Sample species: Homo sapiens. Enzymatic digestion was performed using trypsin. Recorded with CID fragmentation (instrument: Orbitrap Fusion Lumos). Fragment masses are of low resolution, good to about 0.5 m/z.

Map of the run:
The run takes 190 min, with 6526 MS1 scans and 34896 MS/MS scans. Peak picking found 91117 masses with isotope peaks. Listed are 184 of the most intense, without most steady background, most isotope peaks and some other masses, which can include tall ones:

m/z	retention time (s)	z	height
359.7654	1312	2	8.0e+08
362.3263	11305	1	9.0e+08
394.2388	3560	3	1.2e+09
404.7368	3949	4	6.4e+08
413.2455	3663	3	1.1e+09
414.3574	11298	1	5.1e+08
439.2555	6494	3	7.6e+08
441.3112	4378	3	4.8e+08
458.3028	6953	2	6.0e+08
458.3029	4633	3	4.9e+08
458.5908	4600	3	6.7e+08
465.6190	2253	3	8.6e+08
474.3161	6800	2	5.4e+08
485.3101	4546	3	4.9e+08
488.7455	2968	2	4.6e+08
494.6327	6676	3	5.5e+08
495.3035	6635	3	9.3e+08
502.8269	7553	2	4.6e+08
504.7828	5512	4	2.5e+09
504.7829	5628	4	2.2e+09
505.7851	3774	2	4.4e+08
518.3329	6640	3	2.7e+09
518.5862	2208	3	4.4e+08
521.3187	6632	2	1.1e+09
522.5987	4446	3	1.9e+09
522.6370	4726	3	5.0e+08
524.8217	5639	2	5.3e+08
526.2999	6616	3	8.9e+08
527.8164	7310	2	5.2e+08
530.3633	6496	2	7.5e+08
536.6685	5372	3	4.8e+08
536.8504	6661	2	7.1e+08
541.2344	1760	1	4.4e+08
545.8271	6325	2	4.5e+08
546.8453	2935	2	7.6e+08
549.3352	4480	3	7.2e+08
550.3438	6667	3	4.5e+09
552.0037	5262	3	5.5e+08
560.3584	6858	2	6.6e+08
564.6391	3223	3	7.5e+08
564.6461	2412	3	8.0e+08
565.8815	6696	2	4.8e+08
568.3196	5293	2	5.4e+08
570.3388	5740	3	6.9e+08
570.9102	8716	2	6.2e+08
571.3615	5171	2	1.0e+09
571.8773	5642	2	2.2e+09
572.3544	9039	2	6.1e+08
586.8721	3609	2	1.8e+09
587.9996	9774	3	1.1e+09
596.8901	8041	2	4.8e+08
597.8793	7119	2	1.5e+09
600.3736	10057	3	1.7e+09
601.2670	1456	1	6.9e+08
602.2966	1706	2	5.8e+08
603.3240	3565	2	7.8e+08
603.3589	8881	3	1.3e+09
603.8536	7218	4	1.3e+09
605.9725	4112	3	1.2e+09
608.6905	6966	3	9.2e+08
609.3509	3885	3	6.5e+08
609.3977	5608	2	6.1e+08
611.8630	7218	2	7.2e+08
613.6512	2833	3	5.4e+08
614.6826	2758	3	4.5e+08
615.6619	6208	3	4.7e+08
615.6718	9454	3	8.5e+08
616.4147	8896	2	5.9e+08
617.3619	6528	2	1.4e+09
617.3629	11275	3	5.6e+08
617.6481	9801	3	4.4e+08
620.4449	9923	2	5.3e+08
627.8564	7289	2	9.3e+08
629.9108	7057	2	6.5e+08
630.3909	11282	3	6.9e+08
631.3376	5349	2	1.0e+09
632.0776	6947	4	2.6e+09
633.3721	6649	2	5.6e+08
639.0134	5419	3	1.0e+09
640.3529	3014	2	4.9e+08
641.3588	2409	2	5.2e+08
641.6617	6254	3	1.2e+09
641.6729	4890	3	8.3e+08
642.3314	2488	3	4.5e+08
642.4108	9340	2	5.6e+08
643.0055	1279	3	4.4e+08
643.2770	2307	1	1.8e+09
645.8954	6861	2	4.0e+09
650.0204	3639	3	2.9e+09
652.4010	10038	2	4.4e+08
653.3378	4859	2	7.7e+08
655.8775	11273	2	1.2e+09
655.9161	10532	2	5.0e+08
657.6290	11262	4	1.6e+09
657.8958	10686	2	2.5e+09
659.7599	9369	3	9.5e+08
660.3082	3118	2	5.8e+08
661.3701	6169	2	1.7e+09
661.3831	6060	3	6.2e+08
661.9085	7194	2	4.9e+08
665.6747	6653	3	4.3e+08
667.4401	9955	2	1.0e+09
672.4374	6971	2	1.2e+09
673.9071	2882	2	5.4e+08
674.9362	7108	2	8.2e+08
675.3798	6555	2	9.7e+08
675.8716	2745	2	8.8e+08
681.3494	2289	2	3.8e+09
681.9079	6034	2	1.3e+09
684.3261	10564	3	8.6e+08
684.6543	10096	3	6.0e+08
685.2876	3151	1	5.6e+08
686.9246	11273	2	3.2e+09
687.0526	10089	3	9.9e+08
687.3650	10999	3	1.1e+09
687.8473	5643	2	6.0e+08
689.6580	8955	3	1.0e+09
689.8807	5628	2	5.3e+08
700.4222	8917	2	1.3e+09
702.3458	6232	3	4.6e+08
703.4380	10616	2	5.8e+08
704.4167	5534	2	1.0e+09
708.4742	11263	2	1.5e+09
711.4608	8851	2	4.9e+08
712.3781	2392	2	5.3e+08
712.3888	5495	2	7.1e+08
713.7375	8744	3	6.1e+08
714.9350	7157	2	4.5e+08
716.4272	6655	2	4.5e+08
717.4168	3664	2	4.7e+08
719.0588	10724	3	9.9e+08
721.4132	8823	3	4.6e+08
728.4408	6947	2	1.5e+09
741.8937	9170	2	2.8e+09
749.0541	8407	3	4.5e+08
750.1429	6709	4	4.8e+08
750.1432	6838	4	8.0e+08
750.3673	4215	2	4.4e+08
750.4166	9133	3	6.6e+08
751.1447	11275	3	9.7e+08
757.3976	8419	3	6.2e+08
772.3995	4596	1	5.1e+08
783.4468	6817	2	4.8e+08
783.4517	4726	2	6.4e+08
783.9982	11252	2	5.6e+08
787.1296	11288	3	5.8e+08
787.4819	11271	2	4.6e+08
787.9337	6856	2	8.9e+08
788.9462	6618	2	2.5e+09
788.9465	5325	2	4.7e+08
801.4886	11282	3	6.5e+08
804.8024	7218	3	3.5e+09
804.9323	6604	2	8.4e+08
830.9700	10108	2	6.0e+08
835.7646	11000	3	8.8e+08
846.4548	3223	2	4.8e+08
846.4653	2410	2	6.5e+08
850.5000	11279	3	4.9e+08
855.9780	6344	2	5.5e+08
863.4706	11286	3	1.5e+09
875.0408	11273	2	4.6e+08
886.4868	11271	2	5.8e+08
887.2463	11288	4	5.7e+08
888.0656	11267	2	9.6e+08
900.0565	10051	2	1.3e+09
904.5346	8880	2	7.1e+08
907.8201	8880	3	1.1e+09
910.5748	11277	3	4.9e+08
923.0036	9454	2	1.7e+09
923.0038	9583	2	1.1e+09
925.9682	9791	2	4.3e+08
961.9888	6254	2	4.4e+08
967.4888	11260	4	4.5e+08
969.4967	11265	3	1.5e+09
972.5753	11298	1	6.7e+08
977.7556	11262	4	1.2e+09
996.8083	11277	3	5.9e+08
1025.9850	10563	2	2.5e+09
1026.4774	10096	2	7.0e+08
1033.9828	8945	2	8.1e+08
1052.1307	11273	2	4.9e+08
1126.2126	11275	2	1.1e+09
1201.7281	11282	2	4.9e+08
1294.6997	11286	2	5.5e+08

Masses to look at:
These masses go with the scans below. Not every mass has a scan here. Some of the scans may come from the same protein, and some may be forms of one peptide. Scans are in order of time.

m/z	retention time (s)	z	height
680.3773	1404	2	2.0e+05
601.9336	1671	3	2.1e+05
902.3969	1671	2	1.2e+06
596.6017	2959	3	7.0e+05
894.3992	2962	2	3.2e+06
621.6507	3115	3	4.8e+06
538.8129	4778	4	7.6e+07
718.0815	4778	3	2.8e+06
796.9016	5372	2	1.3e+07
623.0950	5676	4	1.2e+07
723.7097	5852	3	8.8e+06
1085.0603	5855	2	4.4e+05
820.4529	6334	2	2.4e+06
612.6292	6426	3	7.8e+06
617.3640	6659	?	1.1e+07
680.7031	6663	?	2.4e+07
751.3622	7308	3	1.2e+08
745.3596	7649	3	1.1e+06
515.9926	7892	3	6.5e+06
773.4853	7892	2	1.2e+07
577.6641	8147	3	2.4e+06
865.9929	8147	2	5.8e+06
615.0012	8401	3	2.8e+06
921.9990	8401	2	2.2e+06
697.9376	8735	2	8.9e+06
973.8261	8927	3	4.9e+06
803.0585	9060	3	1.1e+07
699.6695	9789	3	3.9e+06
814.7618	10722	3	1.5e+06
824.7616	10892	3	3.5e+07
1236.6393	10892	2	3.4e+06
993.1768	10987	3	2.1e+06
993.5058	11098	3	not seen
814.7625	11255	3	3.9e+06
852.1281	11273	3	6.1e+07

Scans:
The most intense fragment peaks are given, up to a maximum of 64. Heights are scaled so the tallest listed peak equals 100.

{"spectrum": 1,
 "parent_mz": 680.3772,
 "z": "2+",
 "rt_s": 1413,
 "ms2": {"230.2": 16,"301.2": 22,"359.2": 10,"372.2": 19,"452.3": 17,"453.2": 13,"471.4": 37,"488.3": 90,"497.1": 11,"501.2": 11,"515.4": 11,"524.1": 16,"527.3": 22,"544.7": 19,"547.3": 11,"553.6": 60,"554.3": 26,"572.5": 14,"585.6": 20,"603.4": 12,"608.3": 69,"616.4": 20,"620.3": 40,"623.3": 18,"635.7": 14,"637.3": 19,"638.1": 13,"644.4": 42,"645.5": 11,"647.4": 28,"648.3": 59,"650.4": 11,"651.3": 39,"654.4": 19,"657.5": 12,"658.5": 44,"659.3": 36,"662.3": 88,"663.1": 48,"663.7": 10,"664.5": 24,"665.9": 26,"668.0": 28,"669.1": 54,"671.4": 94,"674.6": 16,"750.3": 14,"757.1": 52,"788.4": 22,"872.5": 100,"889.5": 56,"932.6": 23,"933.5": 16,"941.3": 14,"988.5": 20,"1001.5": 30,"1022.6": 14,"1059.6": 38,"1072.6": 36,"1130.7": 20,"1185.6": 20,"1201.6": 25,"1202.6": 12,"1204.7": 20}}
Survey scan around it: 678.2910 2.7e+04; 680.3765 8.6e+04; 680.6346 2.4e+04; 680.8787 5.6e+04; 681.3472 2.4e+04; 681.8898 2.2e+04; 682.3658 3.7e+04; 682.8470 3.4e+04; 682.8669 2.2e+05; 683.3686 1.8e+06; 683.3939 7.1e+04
Likeliest peptide: [TMT6plex]-AAVTGQDEAIR (high)
Source protein: Ankyrin repeat domain-containing protein 16 (ANKRD16, Q6P6B7)
Assigned peaks: 301.2 is b1 | 359.2 is y3 | 372.2 is b2 | 471.4 is b3 | 488.3 is y4 | 554.3 is b4-H2O | 572.5 is b4 | 603.4 is y5 | 671.4 is precursor-H2O++ | 788.4 is y7 | 872.5 is b7 | 889.5 is y8 | 988.5 is y9 | 1001.5 is b8 | 1059.6 is y10 | 1072.6 is b9 | 1185.6 is b10

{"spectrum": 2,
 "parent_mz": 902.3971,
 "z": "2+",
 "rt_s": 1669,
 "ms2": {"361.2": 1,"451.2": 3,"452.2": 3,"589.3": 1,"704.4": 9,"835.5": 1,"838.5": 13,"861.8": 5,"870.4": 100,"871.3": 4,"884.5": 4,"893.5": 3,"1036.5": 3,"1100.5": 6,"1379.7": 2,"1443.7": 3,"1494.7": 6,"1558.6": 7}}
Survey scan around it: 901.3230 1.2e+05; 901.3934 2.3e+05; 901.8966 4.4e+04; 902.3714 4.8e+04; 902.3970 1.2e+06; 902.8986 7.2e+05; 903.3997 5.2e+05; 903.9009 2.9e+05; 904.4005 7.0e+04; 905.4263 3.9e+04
Likeliest peptide: [TMT6plex]-C[Carbamidomethyl]AQDYNM[Oxidation]LSDDAR (fairly high)
Source protein: Little elongation complex subunit 2 (ICE2, Q659A1)
Assigned peaks: 361.2 is y3 | 589.3 is b3 | 704.4 is b4 | 893.5 is precursor-H2O++ | 1443.7 is b10 | 1558.6 is b11

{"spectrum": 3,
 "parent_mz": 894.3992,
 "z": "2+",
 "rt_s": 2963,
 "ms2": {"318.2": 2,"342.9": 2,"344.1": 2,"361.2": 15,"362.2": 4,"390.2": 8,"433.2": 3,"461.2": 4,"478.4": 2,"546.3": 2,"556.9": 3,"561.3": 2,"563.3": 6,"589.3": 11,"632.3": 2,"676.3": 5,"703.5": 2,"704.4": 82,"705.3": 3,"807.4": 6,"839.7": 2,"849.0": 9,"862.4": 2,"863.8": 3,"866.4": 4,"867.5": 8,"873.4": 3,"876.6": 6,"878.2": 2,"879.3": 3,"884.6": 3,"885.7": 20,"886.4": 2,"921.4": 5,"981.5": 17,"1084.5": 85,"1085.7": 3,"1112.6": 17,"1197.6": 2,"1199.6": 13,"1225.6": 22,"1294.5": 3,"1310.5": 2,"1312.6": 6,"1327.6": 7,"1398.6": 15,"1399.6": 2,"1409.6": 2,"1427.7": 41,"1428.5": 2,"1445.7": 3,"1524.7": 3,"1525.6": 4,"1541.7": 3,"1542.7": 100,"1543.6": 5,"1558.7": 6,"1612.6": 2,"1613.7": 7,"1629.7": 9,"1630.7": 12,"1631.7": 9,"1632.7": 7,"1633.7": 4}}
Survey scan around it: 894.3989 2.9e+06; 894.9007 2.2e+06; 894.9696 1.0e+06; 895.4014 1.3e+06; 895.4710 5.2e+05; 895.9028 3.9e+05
Against scan 2, this peptide measures about 16.00 Da lighter. The peaks in common include scan 2's b3, b4 and y3. Moved by the same mass: that scan's b10 to 1427.7, b11 to 1542.7.
Likeliest peptide: [TMT6plex]-C[Carbamidomethyl]AQDYNMLSDDAR (high)
Source protein: Little elongation complex subunit 2 (ICE2, Q659A1)
Assigned peaks: 344.1 is y3-NH3 | 361.2 is y3 | 390.2 is b1 | 433.2 is a2 | 546.3 is y5-NH3 | 561.3 is a3 | 563.3 is y5 | 589.3 is b3 | 704.4 is b4 | 705.3 is b4 isotope | 807.4 is y7 | 867.5 is b5 | 885.7 is precursor-H2O++ | 921.4 is y8 | 981.5 is b6 | 1084.5 is y9 | 1085.7 is y9 isotope | 1112.6 is b7 | 1197.6 is a8 | 1199.6 is y10 | 1225.6 is b8 | 1310.5 is y11-NH3 | 1312.6 is b9 | 1327.6 is y11 | 1398.6 is y12 | 1399.6 is y12 isotope | 1409.6 is b10-H2O | 1427.7 is b10 | 1428.5 is b10 isotope | 1524.7 is b11-H2O | 1525.6 is b11-NH3 | 1542.7 is b11 | 1543.6 is b11 isotope | 1613.7 is b12

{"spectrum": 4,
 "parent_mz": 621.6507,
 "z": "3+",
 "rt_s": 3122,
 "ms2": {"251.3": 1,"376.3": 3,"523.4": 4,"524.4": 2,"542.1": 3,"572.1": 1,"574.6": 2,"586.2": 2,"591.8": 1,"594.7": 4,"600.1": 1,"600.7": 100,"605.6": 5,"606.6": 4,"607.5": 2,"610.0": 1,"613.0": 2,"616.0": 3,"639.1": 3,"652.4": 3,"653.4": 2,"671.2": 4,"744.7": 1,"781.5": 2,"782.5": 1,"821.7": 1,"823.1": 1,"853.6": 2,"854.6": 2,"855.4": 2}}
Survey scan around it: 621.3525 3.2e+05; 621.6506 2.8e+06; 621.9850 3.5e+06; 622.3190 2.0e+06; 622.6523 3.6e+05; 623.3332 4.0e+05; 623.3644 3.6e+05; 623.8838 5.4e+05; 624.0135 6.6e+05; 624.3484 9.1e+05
Likeliest peptide: [TMT6plex]-RDM[Oxidation]GFTEEEFK[TMT6plex] (fairly high)
Source protein: Adenosine deaminase (ADA, P00813)
Assigned peaks: 376.3 is y1 | 523.4 is y2 | 542.1 is b7++ | 616.0 is precursor-H2O+++ | 652.4 is y3 | 671.2 is b9++ | 781.5 is y4 | 782.5 is y4 isotope

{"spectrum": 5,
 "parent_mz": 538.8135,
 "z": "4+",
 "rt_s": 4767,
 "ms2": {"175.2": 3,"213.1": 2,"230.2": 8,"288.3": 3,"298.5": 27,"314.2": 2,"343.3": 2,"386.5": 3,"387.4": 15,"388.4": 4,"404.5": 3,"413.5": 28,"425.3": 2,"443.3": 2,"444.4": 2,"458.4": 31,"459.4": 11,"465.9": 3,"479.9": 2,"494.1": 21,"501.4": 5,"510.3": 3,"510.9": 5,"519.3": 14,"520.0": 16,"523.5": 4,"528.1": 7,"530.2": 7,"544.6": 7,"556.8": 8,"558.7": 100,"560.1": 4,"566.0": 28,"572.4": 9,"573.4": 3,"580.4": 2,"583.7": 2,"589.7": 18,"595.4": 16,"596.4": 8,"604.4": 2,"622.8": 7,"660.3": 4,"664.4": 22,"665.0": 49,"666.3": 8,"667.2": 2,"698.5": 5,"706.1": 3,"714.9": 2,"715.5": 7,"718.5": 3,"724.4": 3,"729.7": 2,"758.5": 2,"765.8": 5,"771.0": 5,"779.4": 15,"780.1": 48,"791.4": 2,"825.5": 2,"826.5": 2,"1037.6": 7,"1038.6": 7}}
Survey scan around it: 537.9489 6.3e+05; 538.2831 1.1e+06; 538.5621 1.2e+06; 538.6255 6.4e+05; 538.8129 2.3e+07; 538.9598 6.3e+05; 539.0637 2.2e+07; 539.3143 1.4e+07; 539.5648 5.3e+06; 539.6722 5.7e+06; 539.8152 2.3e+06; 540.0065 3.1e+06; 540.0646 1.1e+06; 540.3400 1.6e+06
Likeliest peptide: [TMT6plex]-LTGAWK[TMT6plex]PDTEHAVIR (high)
Source protein: Adenosine deaminase (ADA, P00813)
Assigned peaks: 175.2 is y1 | 288.3 is y2 | 298.5 is y5++ | 343.3 is b1 | 387.4 is y3 | 388.4 is y3 isotope | 413.5 is y7++ | 444.4 is b2 | 458.4 is y4 | 459.4 is y4 isotope | 501.4 is b3 | 519.3 is y9++ | 558.7 is b6++ | 566.0 is b11+++ | 572.4 is b4 | 573.4 is b4 isotope | 589.7 is b12+++ | 595.4 is y5 | 596.4 is y5 isotope | 664.4 is b8++ | 724.4 is y6 | 758.5 is b5 | 779.4 is b10++ | 825.5 is y7 | 1037.6 is y9

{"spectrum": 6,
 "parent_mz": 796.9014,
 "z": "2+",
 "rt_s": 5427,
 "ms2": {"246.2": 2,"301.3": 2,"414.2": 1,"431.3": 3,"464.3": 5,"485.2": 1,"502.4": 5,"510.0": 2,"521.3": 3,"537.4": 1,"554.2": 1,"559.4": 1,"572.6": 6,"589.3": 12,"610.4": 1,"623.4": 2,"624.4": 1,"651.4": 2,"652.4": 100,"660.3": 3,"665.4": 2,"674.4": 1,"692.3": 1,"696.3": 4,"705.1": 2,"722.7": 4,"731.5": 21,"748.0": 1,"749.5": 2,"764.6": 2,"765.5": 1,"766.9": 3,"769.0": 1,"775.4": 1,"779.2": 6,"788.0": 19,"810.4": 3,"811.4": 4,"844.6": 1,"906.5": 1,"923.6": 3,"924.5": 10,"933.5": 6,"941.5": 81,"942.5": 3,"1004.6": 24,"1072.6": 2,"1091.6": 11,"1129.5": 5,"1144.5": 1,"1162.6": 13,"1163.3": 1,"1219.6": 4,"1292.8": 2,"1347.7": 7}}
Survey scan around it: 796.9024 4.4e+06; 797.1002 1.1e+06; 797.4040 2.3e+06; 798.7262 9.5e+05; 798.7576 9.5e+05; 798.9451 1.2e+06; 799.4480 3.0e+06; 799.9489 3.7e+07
Likeliest peptide: [TMT6plex]-AYGMPPSASAGQNL (high)
Source protein: Adenosine deaminase (ADA, P00813)
Assigned peaks: 246.2 is y2 | 431.3 is y4 | 464.3 is b2 | 502.4 is y5 | 521.3 is b3 | 589.3 is y6 | 652.4 is b4 | 660.3 is y7 | 731.5 is b5-H2O | 788.0 is precursor-H2O++ | 923.6 is y10-H2O | 924.5 is y10-NH3 | 933.5 is b7 | 941.5 is y10 | 942.5 is y10 isotope | 1004.6 is b8 | 1091.6 is b9 | 1129.5 is y12 | 1162.6 is b10 | 1219.6 is b11 | 1347.7 is b12

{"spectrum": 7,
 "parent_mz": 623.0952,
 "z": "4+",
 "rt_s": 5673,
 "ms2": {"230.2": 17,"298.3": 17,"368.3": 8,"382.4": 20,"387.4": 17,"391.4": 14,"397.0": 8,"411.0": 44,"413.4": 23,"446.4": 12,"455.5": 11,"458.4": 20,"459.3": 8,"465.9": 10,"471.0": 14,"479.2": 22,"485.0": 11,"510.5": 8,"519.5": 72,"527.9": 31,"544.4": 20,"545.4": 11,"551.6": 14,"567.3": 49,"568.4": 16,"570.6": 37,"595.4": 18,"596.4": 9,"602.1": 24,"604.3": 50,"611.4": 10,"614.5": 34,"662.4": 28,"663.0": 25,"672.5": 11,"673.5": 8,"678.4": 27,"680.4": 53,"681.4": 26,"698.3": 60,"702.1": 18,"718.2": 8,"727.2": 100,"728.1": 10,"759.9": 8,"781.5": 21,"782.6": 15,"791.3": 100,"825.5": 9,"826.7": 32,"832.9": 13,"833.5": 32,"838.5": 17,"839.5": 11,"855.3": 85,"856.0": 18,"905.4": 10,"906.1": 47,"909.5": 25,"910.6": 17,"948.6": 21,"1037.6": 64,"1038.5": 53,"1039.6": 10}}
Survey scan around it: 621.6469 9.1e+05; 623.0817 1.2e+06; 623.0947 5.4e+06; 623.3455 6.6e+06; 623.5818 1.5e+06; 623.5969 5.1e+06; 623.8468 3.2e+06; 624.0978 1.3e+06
Compared with scan 5, this peptide measures about 337.13 Da heavier. Shared peaks include that scan's y3, y4, y5, y5++, y7, y7++, y9 and y9++. Moved by the same mass, divided by the ion's charge: that scan's b1 to 680.4 (b4 here), b2 to 781.5 (b5 here), b3 to 838.5 (b6 here), b4 to 909.5 (b7 here), b6++ to 727.2 (b9++ here).
Likeliest peptide: [TMT6plex]-SSYLTGAWK[TMT6plex]PDTEHAVIR (high)
Source protein: Adenosine deaminase (ADA, P00813)
Assigned peaks: 298.3 is y5++ | 387.4 is y3 | 413.4 is y7++ | 458.4 is y4 | 459.3 is y4 isotope | 465.9 is y10+++ | 519.5 is y9++ | 527.9 is y11+++ | 551.6 is y12+++ | 567.3 is b3 | 568.4 is b3 isotope | 570.6 is y13+++ | 595.4 is y5 | 596.4 is y5 isotope | 604.3 is y14+++ | 662.4 is b4-H2O | 680.4 is b4 | 681.4 is b4 isotope | 698.3 is y10++ | 718.2 is b9-H2O++ | 727.2 is b9++ | 781.5 is b5 | 791.3 is y11++ | 825.5 is y7 | 826.7 is y12++ | 832.9 is b11++ | 838.5 is b6 | 839.5 is b6 isotope | 855.3 is y13++ | 905.4 is y14++ | 909.5 is b7 | 910.6 is b7 isotope | 1037.6 is y9 | 1038.5 is y9 isotope

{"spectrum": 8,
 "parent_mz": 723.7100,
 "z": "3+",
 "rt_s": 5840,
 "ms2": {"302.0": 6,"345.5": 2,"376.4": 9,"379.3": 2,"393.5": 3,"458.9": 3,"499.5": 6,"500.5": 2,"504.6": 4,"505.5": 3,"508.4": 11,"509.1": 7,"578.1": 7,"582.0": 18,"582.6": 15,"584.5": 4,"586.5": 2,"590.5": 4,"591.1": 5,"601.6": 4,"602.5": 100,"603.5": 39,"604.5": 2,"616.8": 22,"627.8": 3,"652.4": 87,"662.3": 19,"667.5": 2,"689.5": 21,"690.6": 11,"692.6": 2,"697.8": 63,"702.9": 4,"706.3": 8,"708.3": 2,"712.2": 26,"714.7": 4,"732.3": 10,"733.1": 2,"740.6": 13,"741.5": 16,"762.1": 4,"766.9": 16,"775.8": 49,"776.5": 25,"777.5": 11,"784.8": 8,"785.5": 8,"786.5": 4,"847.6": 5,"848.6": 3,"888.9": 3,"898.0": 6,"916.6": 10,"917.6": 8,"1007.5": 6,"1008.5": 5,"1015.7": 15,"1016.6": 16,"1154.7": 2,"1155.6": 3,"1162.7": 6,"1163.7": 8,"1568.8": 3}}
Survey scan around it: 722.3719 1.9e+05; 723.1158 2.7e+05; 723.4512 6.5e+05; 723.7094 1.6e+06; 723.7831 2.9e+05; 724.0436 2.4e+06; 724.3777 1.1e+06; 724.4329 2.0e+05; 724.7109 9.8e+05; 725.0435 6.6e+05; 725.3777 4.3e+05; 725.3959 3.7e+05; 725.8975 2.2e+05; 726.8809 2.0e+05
Likeliest peptide: [TMT6plex]-GVLSQAMVM[Oxidation]C[Carbamidomethyl]ASSPEK[TMT6plex] (high)
Source protein: Aminoacyl tRNA synthase complex-interacting multifunctional protein 1 (AIMP1, Q12904)
Assigned peaks: 302.0 is y3++ | 345.5 is y4++ | 376.4 is y1 | 499.5 is b3 | 500.5 is b3 isotope | 504.6 is y7++ | 508.4 is b8++ | 578.1 is y8++ | 582.0 is b9++ | 584.5 is y3-H2O | 586.5 is b4 | 602.5 is y3 | 603.5 is y3 isotope | 662.3 is b10++ | 689.5 is y4 | 690.6 is y4 isotope | 697.8 is b11++ | 775.8 is b13-H2O++ | 776.5 is y5 | 777.5 is y5 isotope | 785.5 is b6 | 786.5 is b6 isotope | 847.6 is y6 | 848.6 is y6 isotope | 916.6 is b7 | 1007.5 is y7 | 1015.7 is b8 | 1154.7 is y8 | 1162.7 is b9

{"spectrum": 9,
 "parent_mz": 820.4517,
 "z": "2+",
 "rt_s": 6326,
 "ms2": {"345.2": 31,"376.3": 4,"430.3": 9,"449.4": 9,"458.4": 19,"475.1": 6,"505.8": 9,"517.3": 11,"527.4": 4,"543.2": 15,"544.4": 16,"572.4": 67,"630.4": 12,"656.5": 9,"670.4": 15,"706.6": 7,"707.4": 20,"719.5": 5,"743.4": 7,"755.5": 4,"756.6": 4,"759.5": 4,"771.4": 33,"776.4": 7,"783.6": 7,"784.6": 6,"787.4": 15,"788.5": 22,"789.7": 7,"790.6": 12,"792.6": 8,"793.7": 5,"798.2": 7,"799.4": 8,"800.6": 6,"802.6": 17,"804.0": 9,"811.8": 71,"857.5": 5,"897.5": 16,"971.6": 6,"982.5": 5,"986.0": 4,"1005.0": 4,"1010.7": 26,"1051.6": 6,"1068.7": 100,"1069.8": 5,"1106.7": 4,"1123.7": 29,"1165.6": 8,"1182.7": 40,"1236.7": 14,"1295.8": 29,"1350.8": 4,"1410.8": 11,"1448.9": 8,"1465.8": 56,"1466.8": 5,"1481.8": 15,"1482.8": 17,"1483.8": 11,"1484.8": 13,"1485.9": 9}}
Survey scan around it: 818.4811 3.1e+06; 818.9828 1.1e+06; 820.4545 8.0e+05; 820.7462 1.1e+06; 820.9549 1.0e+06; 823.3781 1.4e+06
Likeliest peptide: [TMT6plex]-DLNPNNILLNDR (high)
Source protein: Ribosomal protein S6 kinase delta-1 (RPS6KC1, Q96S38)
Assigned peaks: 345.2 is b1 | 430.3 is a2 | 458.4 is b2 | 517.3 is y4 | 544.4 is a3 | 572.4 is b3 | 630.4 is y5 | 743.4 is y6 | 755.5 is a5 | 783.6 is b5 | 811.8 is precursor-H2O++ | 857.5 is y7 | 897.5 is b6 | 971.6 is y8 | 1010.7 is b7 | 1051.6 is y9-NH3 | 1068.7 is y9 | 1069.8 is y9 isotope | 1106.7 is b8-NH3 | 1123.7 is b8 | 1165.6 is y10-NH3 | 1182.7 is y10 | 1236.7 is b9 | 1295.8 is y11 | 1350.8 is b10 | 1448.9 is b11-NH3 | 1465.8 is b11 | 1466.8 is b11 isotope

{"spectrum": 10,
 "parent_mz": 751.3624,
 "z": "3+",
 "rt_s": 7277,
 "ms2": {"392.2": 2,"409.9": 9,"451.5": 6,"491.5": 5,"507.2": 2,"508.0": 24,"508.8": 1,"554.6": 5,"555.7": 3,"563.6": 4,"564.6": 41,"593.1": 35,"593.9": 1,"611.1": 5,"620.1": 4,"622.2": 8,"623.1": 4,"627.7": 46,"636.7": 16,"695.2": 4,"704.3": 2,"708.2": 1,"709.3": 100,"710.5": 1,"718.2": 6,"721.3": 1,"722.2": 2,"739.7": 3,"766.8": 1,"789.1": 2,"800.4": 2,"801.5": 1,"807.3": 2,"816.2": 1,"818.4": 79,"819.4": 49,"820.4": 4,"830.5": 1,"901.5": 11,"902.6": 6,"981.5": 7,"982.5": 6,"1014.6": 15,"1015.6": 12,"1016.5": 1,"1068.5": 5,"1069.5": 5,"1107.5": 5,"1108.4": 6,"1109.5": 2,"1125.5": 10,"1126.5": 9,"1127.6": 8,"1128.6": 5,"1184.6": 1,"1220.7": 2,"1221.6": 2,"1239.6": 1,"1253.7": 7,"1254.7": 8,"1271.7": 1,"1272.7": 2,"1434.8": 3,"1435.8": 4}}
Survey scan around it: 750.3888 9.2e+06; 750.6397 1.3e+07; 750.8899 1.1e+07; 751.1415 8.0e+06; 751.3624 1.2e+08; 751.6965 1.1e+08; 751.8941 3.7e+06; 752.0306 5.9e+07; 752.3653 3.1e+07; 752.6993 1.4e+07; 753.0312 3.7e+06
Likeliest peptide: [TMT6plex]-LDQEDALLGSYPVDDGC[Carbamidomethyl]R (high)
Source protein: Tubulin-folding cofactor B (TBCB, Q99426)
Assigned peaks: 409.9 is y7++ | 508.0 is b7++ | 563.6 is y10++ | 564.6 is b8++ | 593.1 is b9++ | 620.1 is y11++ | 622.2 is y5 | 623.1 is y5 isotope | 627.7 is b10-H2O++ | 636.7 is b10++ | 709.3 is b11-H2O++ | 818.4 is y7 | 819.4 is y7 isotope | 830.5 is b5 | 901.5 is b6 | 902.6 is b6 isotope | 981.5 is y8 | 1014.6 is b7 | 1015.6 is b7 isotope | 1068.5 is y9 | 1107.5 is y10-H2O | 1108.4 is y10-NH3 | 1109.5 is y10-NH3 isotope | 1125.5 is y10 | 1126.5 is y10 isotope | 1184.6 is b9 | 1221.6 is y11-NH3 | 1253.7 is b10-H2O | 1254.7 is b10-NH3 | 1271.7 is b10 | 1434.8 is b11

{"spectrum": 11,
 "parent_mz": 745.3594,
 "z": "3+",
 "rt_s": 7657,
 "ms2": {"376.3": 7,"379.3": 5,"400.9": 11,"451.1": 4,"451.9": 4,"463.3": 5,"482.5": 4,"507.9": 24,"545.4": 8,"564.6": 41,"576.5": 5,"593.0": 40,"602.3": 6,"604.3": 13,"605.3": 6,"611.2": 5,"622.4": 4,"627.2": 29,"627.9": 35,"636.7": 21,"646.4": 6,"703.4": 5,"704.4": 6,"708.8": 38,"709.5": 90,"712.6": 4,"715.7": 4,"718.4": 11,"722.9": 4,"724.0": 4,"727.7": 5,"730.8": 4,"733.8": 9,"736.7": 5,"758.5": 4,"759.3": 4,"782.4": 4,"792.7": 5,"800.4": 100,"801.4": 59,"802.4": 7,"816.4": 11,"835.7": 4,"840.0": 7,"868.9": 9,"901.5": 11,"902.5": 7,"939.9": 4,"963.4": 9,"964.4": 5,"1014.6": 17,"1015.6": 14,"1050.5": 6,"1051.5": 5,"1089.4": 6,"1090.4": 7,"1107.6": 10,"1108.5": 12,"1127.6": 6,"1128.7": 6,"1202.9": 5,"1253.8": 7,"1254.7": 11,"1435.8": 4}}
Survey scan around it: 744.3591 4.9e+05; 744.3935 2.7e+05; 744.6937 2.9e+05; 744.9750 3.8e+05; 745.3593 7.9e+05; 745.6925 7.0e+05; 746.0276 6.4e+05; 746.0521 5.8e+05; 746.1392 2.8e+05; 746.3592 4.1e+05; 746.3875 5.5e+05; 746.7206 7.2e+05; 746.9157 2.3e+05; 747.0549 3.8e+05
Likeliest peptide: [TMT6plex]-LDQEDALLGSYPVDD[Dehydrated]GC[Carbamidomethyl]R (low); [TMT6plex]-LDQEDALLGSYPVD[Dehydrated]DGC[Carbamidomethyl]R (low)
Same sequence; the site is what is uncertain.
Source protein: Tubulin-folding cofactor B (TBCB, Q99426)
Assigned peaks under the best match: 400.9 is y7++ | 482.5 is y8++ | 507.9 is b7++ | 545.4 is y10-H2O++ | 564.6 is b8++ | 593.0 is b9++ | 604.3 is y5 | 605.3 is y5 isotope | 636.7 is b10++ | 703.4 is y6 | 708.8 is b11-H2O++ | 718.4 is b11++ | 782.4 is y7-H2O | 800.4 is y7 | 801.4 is y7 isotope | 901.5 is b6 | 902.5 is b6 isotope | 963.4 is y8 | 964.4 is y8 isotope | 1014.6 is b7 | 1015.6 is b7 isotope | 1050.5 is y9 | 1051.5 is y9 isotope | 1107.6 is y10 | 1127.6 is b8 | 1253.8 is b10-H2O | 1254.7 is b10-NH3

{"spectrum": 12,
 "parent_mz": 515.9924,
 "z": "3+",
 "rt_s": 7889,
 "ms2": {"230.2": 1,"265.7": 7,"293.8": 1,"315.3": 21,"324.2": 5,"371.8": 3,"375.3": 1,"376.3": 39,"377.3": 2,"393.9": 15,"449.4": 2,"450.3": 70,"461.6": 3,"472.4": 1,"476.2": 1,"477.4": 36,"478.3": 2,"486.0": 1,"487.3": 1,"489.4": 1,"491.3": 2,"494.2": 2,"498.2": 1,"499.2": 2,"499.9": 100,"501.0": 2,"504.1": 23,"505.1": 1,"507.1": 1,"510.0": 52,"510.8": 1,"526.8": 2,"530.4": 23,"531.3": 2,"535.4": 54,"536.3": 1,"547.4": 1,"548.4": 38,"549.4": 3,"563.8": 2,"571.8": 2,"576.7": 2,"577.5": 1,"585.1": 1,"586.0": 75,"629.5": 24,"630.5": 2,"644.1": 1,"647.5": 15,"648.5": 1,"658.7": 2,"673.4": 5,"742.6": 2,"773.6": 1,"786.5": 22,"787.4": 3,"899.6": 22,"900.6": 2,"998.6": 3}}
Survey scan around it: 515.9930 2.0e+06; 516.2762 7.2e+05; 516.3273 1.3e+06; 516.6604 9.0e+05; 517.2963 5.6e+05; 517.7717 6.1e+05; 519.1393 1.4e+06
Likeliest peptide: [TMT6plex]-EISNLLVATK[TMT6plex] (high)
Source protein: Tyrosine-protein kinase JAK1 (JAK1, P23458)
Assigned peaks: 315.3 is y4-H2O++ | 324.2 is y4++ | 371.8 is y5-H2O++ | 376.3 is y1 | 377.3 is y1 isotope | 393.9 is b5++ | 450.3 is b6++ | 477.4 is y2 | 478.3 is y2 isotope | 499.9 is b7++ | 510.0 is precursor-H2O+++ | 530.4 is y3-H2O | 535.4 is b8++ | 548.4 is y3 | 549.4 is y3 isotope | 586.0 is b9++ | 629.5 is y4-H2O | 647.5 is y4 | 648.5 is y4 isotope | 673.4 is b4 | 786.5 is b5 | 787.4 is b5 isotope | 899.6 is b6 | 900.6 is b6 isotope | 998.6 is b7

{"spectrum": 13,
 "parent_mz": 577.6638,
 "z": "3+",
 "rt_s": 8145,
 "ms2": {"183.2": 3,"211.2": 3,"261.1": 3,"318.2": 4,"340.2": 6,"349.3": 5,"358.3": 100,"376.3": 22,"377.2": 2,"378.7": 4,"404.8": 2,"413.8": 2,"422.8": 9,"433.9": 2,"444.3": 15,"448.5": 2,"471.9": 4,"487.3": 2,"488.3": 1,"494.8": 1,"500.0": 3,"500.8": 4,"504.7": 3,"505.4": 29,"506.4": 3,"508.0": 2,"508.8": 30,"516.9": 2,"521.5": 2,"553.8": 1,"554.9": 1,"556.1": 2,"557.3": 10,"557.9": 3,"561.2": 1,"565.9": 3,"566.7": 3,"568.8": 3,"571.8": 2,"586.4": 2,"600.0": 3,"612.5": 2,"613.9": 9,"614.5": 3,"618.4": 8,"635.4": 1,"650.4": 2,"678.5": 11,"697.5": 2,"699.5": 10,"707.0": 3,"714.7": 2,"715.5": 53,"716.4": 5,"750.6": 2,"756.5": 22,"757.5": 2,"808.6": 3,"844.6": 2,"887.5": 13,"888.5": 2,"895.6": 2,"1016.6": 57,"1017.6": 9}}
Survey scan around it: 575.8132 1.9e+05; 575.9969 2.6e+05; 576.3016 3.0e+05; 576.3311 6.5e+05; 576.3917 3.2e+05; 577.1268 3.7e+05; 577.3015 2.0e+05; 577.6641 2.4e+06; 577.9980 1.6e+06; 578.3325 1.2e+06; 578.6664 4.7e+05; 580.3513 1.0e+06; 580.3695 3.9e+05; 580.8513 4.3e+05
Likeliest peptide: [TMT6plex]-LENIGMEPLEK[TMT6plex] (high)
Source protein: Trafficking protein particle complex subunit 9 (TRAPPC9, Q96Q05)
Assigned peaks: 358.3 is y1-H2O or y4++ | 376.3 is y1 | 377.2 is y1 isotope | 378.7 is b5++ | 413.8 is y5-H2O++ | 422.8 is y5++ | 444.3 is b6++ or a2 | 505.4 is y2 | 506.4 is y2 isotope | 508.8 is b7++ | 516.9 is y7++ | 557.3 is b8++ | 586.4 is b3 | 613.9 is b9++ | 618.4 is y3 | 678.5 is b10++ | 699.5 is b4 | 715.5 is y4 | 716.4 is y4 isotope | 756.5 is b5 | 757.5 is b5 isotope | 844.6 is y5 | 887.5 is b6 | 888.5 is b6 isotope | 1016.6 is b7 | 1017.6 is b7 isotope

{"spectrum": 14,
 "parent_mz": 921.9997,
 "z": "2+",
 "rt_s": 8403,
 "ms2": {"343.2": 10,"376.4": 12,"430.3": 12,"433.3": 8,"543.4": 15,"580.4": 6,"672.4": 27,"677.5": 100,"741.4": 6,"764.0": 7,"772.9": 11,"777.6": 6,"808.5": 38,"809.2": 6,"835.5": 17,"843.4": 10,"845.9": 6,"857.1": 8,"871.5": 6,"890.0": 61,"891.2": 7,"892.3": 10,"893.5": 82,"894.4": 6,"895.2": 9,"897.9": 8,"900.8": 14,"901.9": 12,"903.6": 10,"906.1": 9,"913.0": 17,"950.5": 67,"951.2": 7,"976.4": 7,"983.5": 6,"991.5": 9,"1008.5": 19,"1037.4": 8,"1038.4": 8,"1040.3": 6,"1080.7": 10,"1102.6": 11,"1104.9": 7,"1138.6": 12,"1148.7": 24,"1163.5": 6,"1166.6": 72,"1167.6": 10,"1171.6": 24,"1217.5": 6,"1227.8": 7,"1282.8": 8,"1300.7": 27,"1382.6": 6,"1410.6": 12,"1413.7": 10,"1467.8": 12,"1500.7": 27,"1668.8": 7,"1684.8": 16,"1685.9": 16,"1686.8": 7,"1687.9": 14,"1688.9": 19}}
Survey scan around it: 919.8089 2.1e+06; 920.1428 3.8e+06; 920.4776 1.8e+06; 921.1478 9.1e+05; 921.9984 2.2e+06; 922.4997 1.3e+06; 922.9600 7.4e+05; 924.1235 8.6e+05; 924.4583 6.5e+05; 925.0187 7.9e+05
Likeliest peptide: [TMT6plex]-LSIEYDSEPFGK[TMT6plex] (high)
Source protein: Cryptochrome-1 (CRY1, Q16526)
Assigned peaks: 343.2 is b1 | 376.4 is y1 | 430.3 is b2 | 433.3 is y2 | 543.4 is b3 | 580.4 is y3 | 672.4 is b4 | 677.5 is y4 | 835.5 is b5 | 893.5 is y6 | 894.4 is y6 isotope | 913.0 is precursor-H2O++ | 950.5 is b6 | 991.5 is y7-NH3 | 1008.5 is y7 | 1037.4 is b7 | 1138.6 is a8 | 1148.7 is b8-H2O | 1166.6 is b8 | 1167.6 is b8 isotope | 1171.6 is y8 | 1300.7 is y9 | 1382.6 is a10 | 1410.6 is b10 | 1413.7 is y10 | 1467.8 is b11 | 1500.7 is y11

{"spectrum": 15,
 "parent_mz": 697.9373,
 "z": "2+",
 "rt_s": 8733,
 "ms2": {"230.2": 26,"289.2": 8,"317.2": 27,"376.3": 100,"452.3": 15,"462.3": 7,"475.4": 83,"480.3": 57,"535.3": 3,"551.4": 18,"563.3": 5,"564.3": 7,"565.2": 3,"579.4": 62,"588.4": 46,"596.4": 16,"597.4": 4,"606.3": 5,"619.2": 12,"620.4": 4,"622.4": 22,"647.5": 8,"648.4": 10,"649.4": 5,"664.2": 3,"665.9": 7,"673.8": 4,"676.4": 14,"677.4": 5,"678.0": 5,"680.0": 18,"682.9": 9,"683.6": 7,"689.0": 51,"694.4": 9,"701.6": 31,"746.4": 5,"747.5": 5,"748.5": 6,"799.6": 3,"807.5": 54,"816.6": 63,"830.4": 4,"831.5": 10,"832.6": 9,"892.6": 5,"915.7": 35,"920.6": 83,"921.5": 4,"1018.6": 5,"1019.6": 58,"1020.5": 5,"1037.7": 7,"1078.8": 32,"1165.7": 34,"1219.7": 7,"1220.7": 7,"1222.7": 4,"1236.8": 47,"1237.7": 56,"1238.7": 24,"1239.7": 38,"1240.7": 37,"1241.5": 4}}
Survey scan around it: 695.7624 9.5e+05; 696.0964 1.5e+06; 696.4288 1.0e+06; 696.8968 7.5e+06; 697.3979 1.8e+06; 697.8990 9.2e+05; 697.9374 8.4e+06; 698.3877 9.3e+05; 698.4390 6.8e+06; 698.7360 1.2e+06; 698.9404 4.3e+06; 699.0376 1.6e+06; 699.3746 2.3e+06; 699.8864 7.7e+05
Likeliest peptide: [TMT6plex]-SYVDLLVK[TMT6plex] (high)
Source protein: Little elongation complex subunit 2 (ICE2, Q659A1)
Assigned peaks: 289.2 is a1 | 317.2 is b1 | 376.3 is y1 | 452.3 is a2 | 462.3 is b2-H2O | 475.4 is y2 | 480.3 is b2 | 551.4 is a3 | 579.4 is b3 | 588.4 is y3 | 676.4 is b4-H2O | 683.6 is y4-H2O | 689.0 is precursor-H2O++ | 694.4 is b4 | 701.6 is y4 | 799.6 is y5-NH3 | 807.5 is b5 | 816.6 is y5 | 892.6 is a6 | 915.7 is y6 | 920.6 is b6 | 921.5 is b6 isotope | 1019.6 is b7 | 1020.5 is b7 isotope | 1078.8 is y7

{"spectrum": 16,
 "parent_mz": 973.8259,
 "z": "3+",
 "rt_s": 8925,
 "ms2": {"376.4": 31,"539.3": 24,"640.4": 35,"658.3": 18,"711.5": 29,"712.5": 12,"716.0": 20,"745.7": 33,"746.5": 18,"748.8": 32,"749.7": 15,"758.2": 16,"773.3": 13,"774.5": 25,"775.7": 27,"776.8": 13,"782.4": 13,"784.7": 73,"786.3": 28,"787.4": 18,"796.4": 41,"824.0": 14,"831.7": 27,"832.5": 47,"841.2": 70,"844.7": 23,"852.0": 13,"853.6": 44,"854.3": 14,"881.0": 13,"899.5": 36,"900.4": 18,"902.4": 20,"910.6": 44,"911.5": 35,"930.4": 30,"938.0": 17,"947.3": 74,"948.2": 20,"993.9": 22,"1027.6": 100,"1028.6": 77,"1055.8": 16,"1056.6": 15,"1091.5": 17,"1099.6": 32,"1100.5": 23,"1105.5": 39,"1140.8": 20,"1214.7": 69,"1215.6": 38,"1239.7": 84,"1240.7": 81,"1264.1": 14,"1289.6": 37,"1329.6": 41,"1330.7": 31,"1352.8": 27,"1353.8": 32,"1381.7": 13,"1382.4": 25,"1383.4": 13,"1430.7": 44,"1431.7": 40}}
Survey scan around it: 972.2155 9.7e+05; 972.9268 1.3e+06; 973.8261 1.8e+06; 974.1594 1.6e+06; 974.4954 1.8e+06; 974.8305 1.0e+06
Likeliest peptide: [TMT6plex]-IWEQIQPDLHTN[Deamidated]DEC[Carbamidomethyl]VATYK[TMT6plex] (high)
Source protein: Aminoacyl tRNA synthase complex-interacting multifunctional protein 1 (AIMP1, Q12904)
Assigned peaks: 376.4 is y1 | 539.3 is y2 | 640.4 is y3 | 658.3 is b3 | 711.5 is y4 | 712.5 is y4 isotope | 716.0 is y10++ | 745.7 is b10++ | 784.7 is y11++ | 786.3 is b4 | 787.4 is b4 isotope | 796.4 is b11++ | 841.2 is y12++ | 844.7 is b12-H2O++ | 853.6 is b12++ | 899.5 is b5 | 900.4 is b5 isotope | 938.0 is y14-H2O++ | 947.3 is y14++ | 1027.6 is b6 | 1028.6 is b6 isotope | 1055.8 is b15++ | 1099.6 is y7 | 1100.5 is y7 isotope | 1105.5 is b16++ | 1140.8 is b17++ | 1214.7 is y8 | 1215.6 is y8 isotope | 1239.7 is b8 | 1240.7 is b8 isotope | 1289.6 is y19++ | 1329.6 is y9 | 1330.7 is y9 isotope | 1352.8 is b9 | 1430.7 is y10 | 1431.7 is y10 isotope

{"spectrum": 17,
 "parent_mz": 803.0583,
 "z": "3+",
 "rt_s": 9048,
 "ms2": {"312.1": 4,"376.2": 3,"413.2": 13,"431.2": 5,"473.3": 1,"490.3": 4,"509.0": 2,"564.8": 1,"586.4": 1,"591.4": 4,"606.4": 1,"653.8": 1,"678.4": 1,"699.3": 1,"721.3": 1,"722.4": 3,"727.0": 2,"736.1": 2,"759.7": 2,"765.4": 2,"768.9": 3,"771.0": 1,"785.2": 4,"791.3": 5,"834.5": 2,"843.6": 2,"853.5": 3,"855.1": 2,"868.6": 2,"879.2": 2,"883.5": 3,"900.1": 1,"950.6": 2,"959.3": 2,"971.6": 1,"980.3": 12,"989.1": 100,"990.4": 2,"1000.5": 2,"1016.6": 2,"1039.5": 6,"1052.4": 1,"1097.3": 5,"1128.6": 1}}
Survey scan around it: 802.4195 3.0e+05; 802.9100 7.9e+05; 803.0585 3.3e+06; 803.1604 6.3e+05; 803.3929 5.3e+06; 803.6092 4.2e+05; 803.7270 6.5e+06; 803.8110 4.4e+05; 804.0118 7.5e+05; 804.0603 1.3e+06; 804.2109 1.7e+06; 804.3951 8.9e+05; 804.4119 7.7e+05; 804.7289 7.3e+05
Likeliest peptide: [Acetyl]-ADTTPNGPQGAGAVQFMMTNK[TMT6plex] (high)
Source protein: Transmembrane protein 33 (TMEM33, P57088)
Assigned peaks: 312.1 is b3-H2O | 376.2 is y1 | 413.2 is b4-H2O | 431.2 is b4 | 490.3 is y2 | 591.4 is y3 | 722.4 is y4 | 768.9 is b16-H2O++ | 834.5 is b17-H2O++ | 843.6 is b17++ | 853.5 is y5 | 855.1 is y14++ | 883.5 is y15++ | 980.3 is y17-H2O++ or y17-NH3++ | 989.1 is y17++ | 1016.6 is b20++ | 1039.5 is y18++

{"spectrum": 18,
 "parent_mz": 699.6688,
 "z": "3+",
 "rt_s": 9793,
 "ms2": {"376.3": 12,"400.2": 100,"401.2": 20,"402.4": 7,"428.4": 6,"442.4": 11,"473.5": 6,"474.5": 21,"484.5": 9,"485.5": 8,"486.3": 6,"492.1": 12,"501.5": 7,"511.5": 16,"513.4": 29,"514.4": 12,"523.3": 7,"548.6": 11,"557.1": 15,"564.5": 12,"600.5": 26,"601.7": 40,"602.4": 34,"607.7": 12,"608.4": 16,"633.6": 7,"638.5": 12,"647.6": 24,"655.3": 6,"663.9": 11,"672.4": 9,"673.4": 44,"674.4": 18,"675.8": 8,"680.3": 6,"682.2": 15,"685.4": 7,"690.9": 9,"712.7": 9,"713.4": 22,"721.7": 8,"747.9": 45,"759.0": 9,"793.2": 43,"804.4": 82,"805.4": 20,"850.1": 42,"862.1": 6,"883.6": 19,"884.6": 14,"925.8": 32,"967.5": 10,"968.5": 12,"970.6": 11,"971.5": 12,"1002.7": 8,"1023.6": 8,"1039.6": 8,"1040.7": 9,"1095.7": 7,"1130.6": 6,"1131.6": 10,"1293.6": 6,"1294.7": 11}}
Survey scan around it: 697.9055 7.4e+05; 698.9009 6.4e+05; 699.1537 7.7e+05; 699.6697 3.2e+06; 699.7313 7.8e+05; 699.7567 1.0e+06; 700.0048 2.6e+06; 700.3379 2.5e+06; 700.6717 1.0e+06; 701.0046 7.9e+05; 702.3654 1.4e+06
Likeliest peptide: [TMT6plex]-LQEPWSC[Carbamidomethyl]YMC[Carbamidomethyl]LPQR (high)
Source protein: DNA (cytosine-5)-methyltransferase 3B (DNMT3B, Q9UBC3)
Assigned peaks: 400.2 is y3 | 401.2 is y3 isotope | 484.5 is y7++ | 513.4 is y4 | 514.4 is y4 isotope | 564.5 is y8++ | 600.5 is b3 | 607.7 is y9++ | 638.5 is b8-H2O++ | 647.6 is b8++ | 673.4 is y5 | 674.4 is y5 isotope | 712.7 is b9++ | 793.2 is b10++ | 804.4 is y6 | 805.4 is y6 isotope | 883.6 is b5 | 884.6 is b5 isotope | 967.5 is y7 | 970.6 is b6 | 1130.6 is b7 | 1293.6 is b8

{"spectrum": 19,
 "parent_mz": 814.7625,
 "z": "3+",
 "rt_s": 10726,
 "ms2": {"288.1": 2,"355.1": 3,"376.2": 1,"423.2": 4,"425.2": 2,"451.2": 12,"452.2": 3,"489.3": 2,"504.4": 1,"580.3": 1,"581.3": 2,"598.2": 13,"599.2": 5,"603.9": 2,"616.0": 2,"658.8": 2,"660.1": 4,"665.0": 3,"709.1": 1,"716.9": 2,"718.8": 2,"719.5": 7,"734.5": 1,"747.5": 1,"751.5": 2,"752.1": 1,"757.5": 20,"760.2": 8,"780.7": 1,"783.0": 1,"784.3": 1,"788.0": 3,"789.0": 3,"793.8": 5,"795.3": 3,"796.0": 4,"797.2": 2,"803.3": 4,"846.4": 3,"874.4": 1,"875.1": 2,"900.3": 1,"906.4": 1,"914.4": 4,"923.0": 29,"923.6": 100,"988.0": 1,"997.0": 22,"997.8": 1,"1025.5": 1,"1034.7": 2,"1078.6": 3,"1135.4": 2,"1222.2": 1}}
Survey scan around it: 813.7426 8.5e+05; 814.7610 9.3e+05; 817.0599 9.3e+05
Likeliest peptide: [Acetyl]-MNYM[Oxidation]PGTASLIEDIDK[TMT6plex]K[TMT6plex] (high)
Source protein: U6 snRNA-associated Sm-like protein LSm1 (LSM1, O15116)
Assigned peaks: 423.2 is a3 | 451.2 is b3 | 452.2 is b3 isotope | 598.2 is b4 | 599.2 is b4 isotope | 660.1 is y7++ | 665.0 is y14+++ | 757.5 is y16+++ | 760.2 is y9++ | 789.0 is b14-H2O++ | 923.0 is y13++ | 997.0 is y14++

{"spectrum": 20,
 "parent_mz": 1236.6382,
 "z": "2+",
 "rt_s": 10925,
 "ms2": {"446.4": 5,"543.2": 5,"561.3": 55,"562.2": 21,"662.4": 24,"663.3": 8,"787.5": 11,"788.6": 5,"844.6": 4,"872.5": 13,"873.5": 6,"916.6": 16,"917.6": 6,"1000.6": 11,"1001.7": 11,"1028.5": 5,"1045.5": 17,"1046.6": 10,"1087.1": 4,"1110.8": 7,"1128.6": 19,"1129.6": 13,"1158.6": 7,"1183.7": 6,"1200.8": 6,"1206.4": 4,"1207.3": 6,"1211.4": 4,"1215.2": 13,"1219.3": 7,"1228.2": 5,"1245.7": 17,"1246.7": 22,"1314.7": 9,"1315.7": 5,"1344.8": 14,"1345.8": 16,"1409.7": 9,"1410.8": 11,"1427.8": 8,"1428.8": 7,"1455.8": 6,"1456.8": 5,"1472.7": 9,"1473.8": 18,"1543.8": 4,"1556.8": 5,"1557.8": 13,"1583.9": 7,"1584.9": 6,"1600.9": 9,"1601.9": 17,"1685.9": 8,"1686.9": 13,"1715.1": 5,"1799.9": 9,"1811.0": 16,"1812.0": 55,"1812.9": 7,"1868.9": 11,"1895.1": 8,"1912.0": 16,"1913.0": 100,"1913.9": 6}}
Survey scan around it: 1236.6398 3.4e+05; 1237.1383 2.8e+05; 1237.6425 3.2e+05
Likeliest peptide: [TMT6plex]-ESDTPLQQVSIEEILEEQR (high)
Source protein: U6 snRNA-associated Sm-like protein LSm1 (LSM1, O15116)
Assigned peaks: 446.4 is b2 | 561.3 is y4 or b3 | 662.4 is b4 | 663.3 is b4 isotope | 787.5 is y6 | 788.6 is y6 isotope | 844.6 is a6 | 872.5 is b6 | 873.5 is b6 isotope | 916.6 is y7 | 917.6 is y7 isotope | 1000.6 is b7 | 1028.5 is y8-NH3 | 1045.5 is y8 | 1046.6 is y8 isotope | 1128.6 is b8 | 1129.6 is b8 isotope | 1158.6 is y9 | 1245.7 is y10 | 1314.7 is b10 | 1315.7 is b10 isotope | 1344.8 is y11 | 1409.7 is b11-H2O | 1410.8 is b11-NH3 | 1427.8 is b11 | 1428.8 is b11 isotope | 1455.8 is y12-NH3 | 1456.8 is y12-NH3 isotope | 1472.7 is y12 | 1556.8 is b12 | 1583.9 is y13-NH3 | 1584.9 is y13-NH3 isotope | 1600.9 is y13 | 1685.9 is b13 | 1811.0 is y15 | 1912.0 is y16 or b15

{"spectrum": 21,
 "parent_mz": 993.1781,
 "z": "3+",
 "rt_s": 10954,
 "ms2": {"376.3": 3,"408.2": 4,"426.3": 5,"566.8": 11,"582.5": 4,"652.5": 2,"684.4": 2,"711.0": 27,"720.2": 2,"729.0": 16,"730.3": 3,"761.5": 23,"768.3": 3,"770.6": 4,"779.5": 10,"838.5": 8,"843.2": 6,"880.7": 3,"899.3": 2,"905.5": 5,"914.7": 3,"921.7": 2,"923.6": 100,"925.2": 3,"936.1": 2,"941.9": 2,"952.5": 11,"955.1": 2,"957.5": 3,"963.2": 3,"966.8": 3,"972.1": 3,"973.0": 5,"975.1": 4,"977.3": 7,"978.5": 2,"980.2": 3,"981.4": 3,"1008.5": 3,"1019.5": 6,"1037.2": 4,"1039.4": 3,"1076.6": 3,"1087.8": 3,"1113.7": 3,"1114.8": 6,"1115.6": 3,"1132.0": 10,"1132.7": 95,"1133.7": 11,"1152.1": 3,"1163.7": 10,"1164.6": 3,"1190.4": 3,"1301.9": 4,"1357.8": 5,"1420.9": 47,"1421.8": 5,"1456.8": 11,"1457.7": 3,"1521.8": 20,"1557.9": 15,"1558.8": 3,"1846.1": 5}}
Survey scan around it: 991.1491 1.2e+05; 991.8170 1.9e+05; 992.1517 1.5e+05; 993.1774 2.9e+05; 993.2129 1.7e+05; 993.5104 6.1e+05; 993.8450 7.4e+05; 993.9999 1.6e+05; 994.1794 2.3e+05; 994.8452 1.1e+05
Likeliest peptide: [TMT6plex]-DGGQNGFNIPQVTPC[Carbamidomethyl]PEVGEYLK[TMT6plex] (fairly high)
Source protein: Ubiquitin carboxyl-terminal hydrolase CYLD (CYLD, Q9NQC7)
Assigned peaks: 376.3 is y1 | 566.8 is b9++ | 582.5 is y8++ | 652.5 is y3 | 684.4 is b5-NH3 | 711.0 is y10++ | 729.0 is b12++ | 761.5 is y11++ | 770.6 is b13-H2O++ | 779.5 is b13++ | 838.5 is y5 | 905.5 is b7 | 923.6 is y14++ | 980.2 is y15++ | 1019.5 is b8 | 1037.2 is y16++ | 1132.7 is b9 | 1133.7 is b9 isotope | 1163.7 is y8 | 1164.6 is y8 isotope | 1301.9 is b22++ | 1357.8 is b11 | 1420.9 is y10 | 1421.8 is y10 isotope | 1456.8 is b12 | 1457.7 is b12 isotope | 1521.8 is y11 | 1557.9 is b13 | 1558.8 is b13 isotope | 1846.1 is y14

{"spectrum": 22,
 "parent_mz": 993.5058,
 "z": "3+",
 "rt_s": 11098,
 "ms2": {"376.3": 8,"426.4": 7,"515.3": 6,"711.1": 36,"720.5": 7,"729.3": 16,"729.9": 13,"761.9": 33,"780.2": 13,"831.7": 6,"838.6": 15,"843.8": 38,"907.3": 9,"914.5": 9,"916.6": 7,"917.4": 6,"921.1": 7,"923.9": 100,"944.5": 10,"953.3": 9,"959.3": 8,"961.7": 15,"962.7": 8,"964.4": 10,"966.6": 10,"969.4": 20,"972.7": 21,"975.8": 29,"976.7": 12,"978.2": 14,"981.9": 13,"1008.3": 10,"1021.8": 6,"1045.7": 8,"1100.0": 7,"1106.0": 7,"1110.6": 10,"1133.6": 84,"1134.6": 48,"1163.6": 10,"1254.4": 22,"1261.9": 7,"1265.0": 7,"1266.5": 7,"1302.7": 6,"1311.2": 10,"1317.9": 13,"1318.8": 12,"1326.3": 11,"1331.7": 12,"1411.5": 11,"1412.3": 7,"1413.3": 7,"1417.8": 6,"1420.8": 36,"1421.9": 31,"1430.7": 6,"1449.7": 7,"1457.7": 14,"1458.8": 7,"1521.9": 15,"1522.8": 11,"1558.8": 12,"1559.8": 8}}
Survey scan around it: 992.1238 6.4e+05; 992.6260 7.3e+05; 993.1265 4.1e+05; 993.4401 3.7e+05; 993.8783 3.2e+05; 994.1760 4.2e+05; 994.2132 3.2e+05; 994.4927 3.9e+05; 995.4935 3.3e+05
Likeliest peptide: unassigned

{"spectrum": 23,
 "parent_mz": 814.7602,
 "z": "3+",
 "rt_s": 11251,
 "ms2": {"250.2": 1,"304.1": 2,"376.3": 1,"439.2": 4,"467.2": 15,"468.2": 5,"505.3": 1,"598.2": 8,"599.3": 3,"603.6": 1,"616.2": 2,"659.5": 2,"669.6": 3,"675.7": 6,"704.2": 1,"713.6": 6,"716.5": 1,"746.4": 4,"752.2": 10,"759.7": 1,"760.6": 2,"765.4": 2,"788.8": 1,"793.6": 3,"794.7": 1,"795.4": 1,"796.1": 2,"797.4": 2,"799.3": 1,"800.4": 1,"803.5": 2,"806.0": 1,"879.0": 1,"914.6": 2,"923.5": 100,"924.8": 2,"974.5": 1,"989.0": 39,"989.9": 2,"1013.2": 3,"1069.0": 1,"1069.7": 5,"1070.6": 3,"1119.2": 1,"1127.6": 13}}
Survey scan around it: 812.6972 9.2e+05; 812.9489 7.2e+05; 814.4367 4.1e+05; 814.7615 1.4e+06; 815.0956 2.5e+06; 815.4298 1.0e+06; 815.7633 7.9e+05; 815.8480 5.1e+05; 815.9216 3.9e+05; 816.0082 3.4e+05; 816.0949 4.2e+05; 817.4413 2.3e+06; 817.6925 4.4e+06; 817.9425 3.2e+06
Likeliest peptide: [Acetyl]-M[Oxidation]NYMPGTASLIEDIDK[TMT6plex]K[TMT6plex] (high)
Source protein: U6 snRNA-associated Sm-like protein LSm1 (LSM1, O15116)
Assigned peaks: 304.1 is b2 | 439.2 is a3 | 467.2 is b3 | 468.2 is b3 isotope | 598.2 is b4 | 599.3 is b4 isotope | 752.2 is b6 or y16+++ | 923.5 is y13++ | 989.0 is y14++ | 1127.6 is y16++

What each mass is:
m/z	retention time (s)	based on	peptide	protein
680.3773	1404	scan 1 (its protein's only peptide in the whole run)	[TMT6plex]-AAVTGQDEAIR	ANKRD16 (rests on one peptide)
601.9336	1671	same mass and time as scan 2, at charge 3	[TMT6plex]-C[Carbamidomethyl]AQDYNM[Oxidation]LSDDAR	ICE2
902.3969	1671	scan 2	[TMT6plex]-C[Carbamidomethyl]AQDYNM[Oxidation]LSDDAR	ICE2
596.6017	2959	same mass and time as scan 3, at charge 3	[TMT6plex]-C[Carbamidomethyl]AQDYNMLSDDAR	ICE2
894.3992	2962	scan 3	[TMT6plex]-C[Carbamidomethyl]AQDYNMLSDDAR	ICE2
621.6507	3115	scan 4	[TMT6plex]-RDM[Oxidation]GFTEEEFK[TMT6plex]	ADA
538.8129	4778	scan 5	[TMT6plex]-LTGAWK[TMT6plex]PDTEHAVIR	ADA
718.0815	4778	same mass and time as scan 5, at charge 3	[TMT6plex]-LTGAWK[TMT6plex]PDTEHAVIR	ADA
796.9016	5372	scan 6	[TMT6plex]-AYGMPPSASAGQNL	ADA
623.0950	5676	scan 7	[TMT6plex]-SSYLTGAWK[TMT6plex]PDTEHAVIR	ADA
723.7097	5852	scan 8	[TMT6plex]-GVLSQAMVM[Oxidation]C[Carbamidomethyl]ASSPEK[TMT6plex]	AIMP1
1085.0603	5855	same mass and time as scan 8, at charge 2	[TMT6plex]-GVLSQAMVM[Oxidation]C[Carbamidomethyl]ASSPEK[TMT6plex]	AIMP1
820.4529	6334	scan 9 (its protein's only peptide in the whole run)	[TMT6plex]-DLNPNNILLNDR	RPS6KC1 (rests on one peptide)
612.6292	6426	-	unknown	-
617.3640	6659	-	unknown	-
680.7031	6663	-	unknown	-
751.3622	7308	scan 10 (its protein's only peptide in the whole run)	[TMT6plex]-LDQEDALLGSYPVDDGC[Carbamidomethyl]R	TBCB (rests on one peptide)
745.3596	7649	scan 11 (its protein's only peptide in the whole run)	[TMT6plex]-LDQEDALLGSYPVDD[Dehydrated]GC[Carbamidomethyl]R (site uncertain)	TBCB (rests on one peptide)
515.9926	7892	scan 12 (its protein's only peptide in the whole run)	[TMT6plex]-EISNLLVATK[TMT6plex]	JAK1 (rests on one peptide)
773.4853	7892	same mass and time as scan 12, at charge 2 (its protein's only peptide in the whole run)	[TMT6plex]-EISNLLVATK[TMT6plex]	JAK1 (rests on one peptide)
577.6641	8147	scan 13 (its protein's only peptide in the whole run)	[TMT6plex]-LENIGMEPLEK[TMT6plex]	TRAPPC9 (rests on one peptide)
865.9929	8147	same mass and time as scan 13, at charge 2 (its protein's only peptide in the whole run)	[TMT6plex]-LENIGMEPLEK[TMT6plex]	TRAPPC9 (rests on one peptide)
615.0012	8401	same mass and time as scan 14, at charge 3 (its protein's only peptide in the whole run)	[TMT6plex]-LSIEYDSEPFGK[TMT6plex]	CRY1 (rests on one peptide)
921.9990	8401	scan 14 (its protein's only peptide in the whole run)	[TMT6plex]-LSIEYDSEPFGK[TMT6plex]	CRY1 (rests on one peptide)
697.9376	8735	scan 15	[TMT6plex]-SYVDLLVK[TMT6plex]	ICE2
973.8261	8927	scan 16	[TMT6plex]-IWEQIQPDLHTN[Deamidated]DEC[Carbamidomethyl]VATYK[TMT6plex]	AIMP1
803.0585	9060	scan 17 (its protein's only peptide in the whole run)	[Acetyl]-ADTTPNGPQGAGAVQFMMTNK[TMT6plex]	TMEM33 (rests on one peptide)
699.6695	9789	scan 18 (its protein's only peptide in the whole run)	[TMT6plex]-LQEPWSC[Carbamidomethyl]YMC[Carbamidomethyl]LPQR	DNMT3B (rests on one peptide)
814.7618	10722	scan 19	[Acetyl]-MNYM[Oxidation]PGTASLIEDIDK[TMT6plex]K[TMT6plex]	LSM1
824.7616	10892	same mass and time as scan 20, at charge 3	[TMT6plex]-ESDTPLQQVSIEEILEEQR	LSM1
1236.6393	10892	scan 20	[TMT6plex]-ESDTPLQQVSIEEILEEQR	LSM1
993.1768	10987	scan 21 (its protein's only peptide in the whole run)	[TMT6plex]-DGGQNGFNIPQVTPC[Carbamidomethyl]PEVGEYLK[TMT6plex]	CYLD (rests on one peptide)
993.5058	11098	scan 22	unknown	-
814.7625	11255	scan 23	[Acetyl]-M[Oxidation]NYMPGTASLIEDIDK[TMT6plex]K[TMT6plex]	LSM1
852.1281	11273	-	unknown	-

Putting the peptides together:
- Scans 2, 3 and 15: 2 peptides of Little elongation complex subunit 2 (ICE2, Q659A1). These scans cover residues 107-114 and 160-172 of its 982 residues.
- Scans 4, 5, 6 and 7: 4 peptides of Adenosine deaminase (ADA, P00813). These scans cover residues 265-282, 313-323 and 350-363 of its 363 residues.
- Scans 8 and 16: 2 peptides of Aminoacyl tRNA synthase complex-interacting multifunctional protein 1 (AIMP1, Q12904). These scans cover residues 220-235 and 270-289 of its 312 residues.
- Scans 19, 20 and 23: 2 peptides of U6 snRNA-associated Sm-like protein LSm1 (LSM1, O15116). These scans cover residues 1-17 and 82-100 of its 133 residues.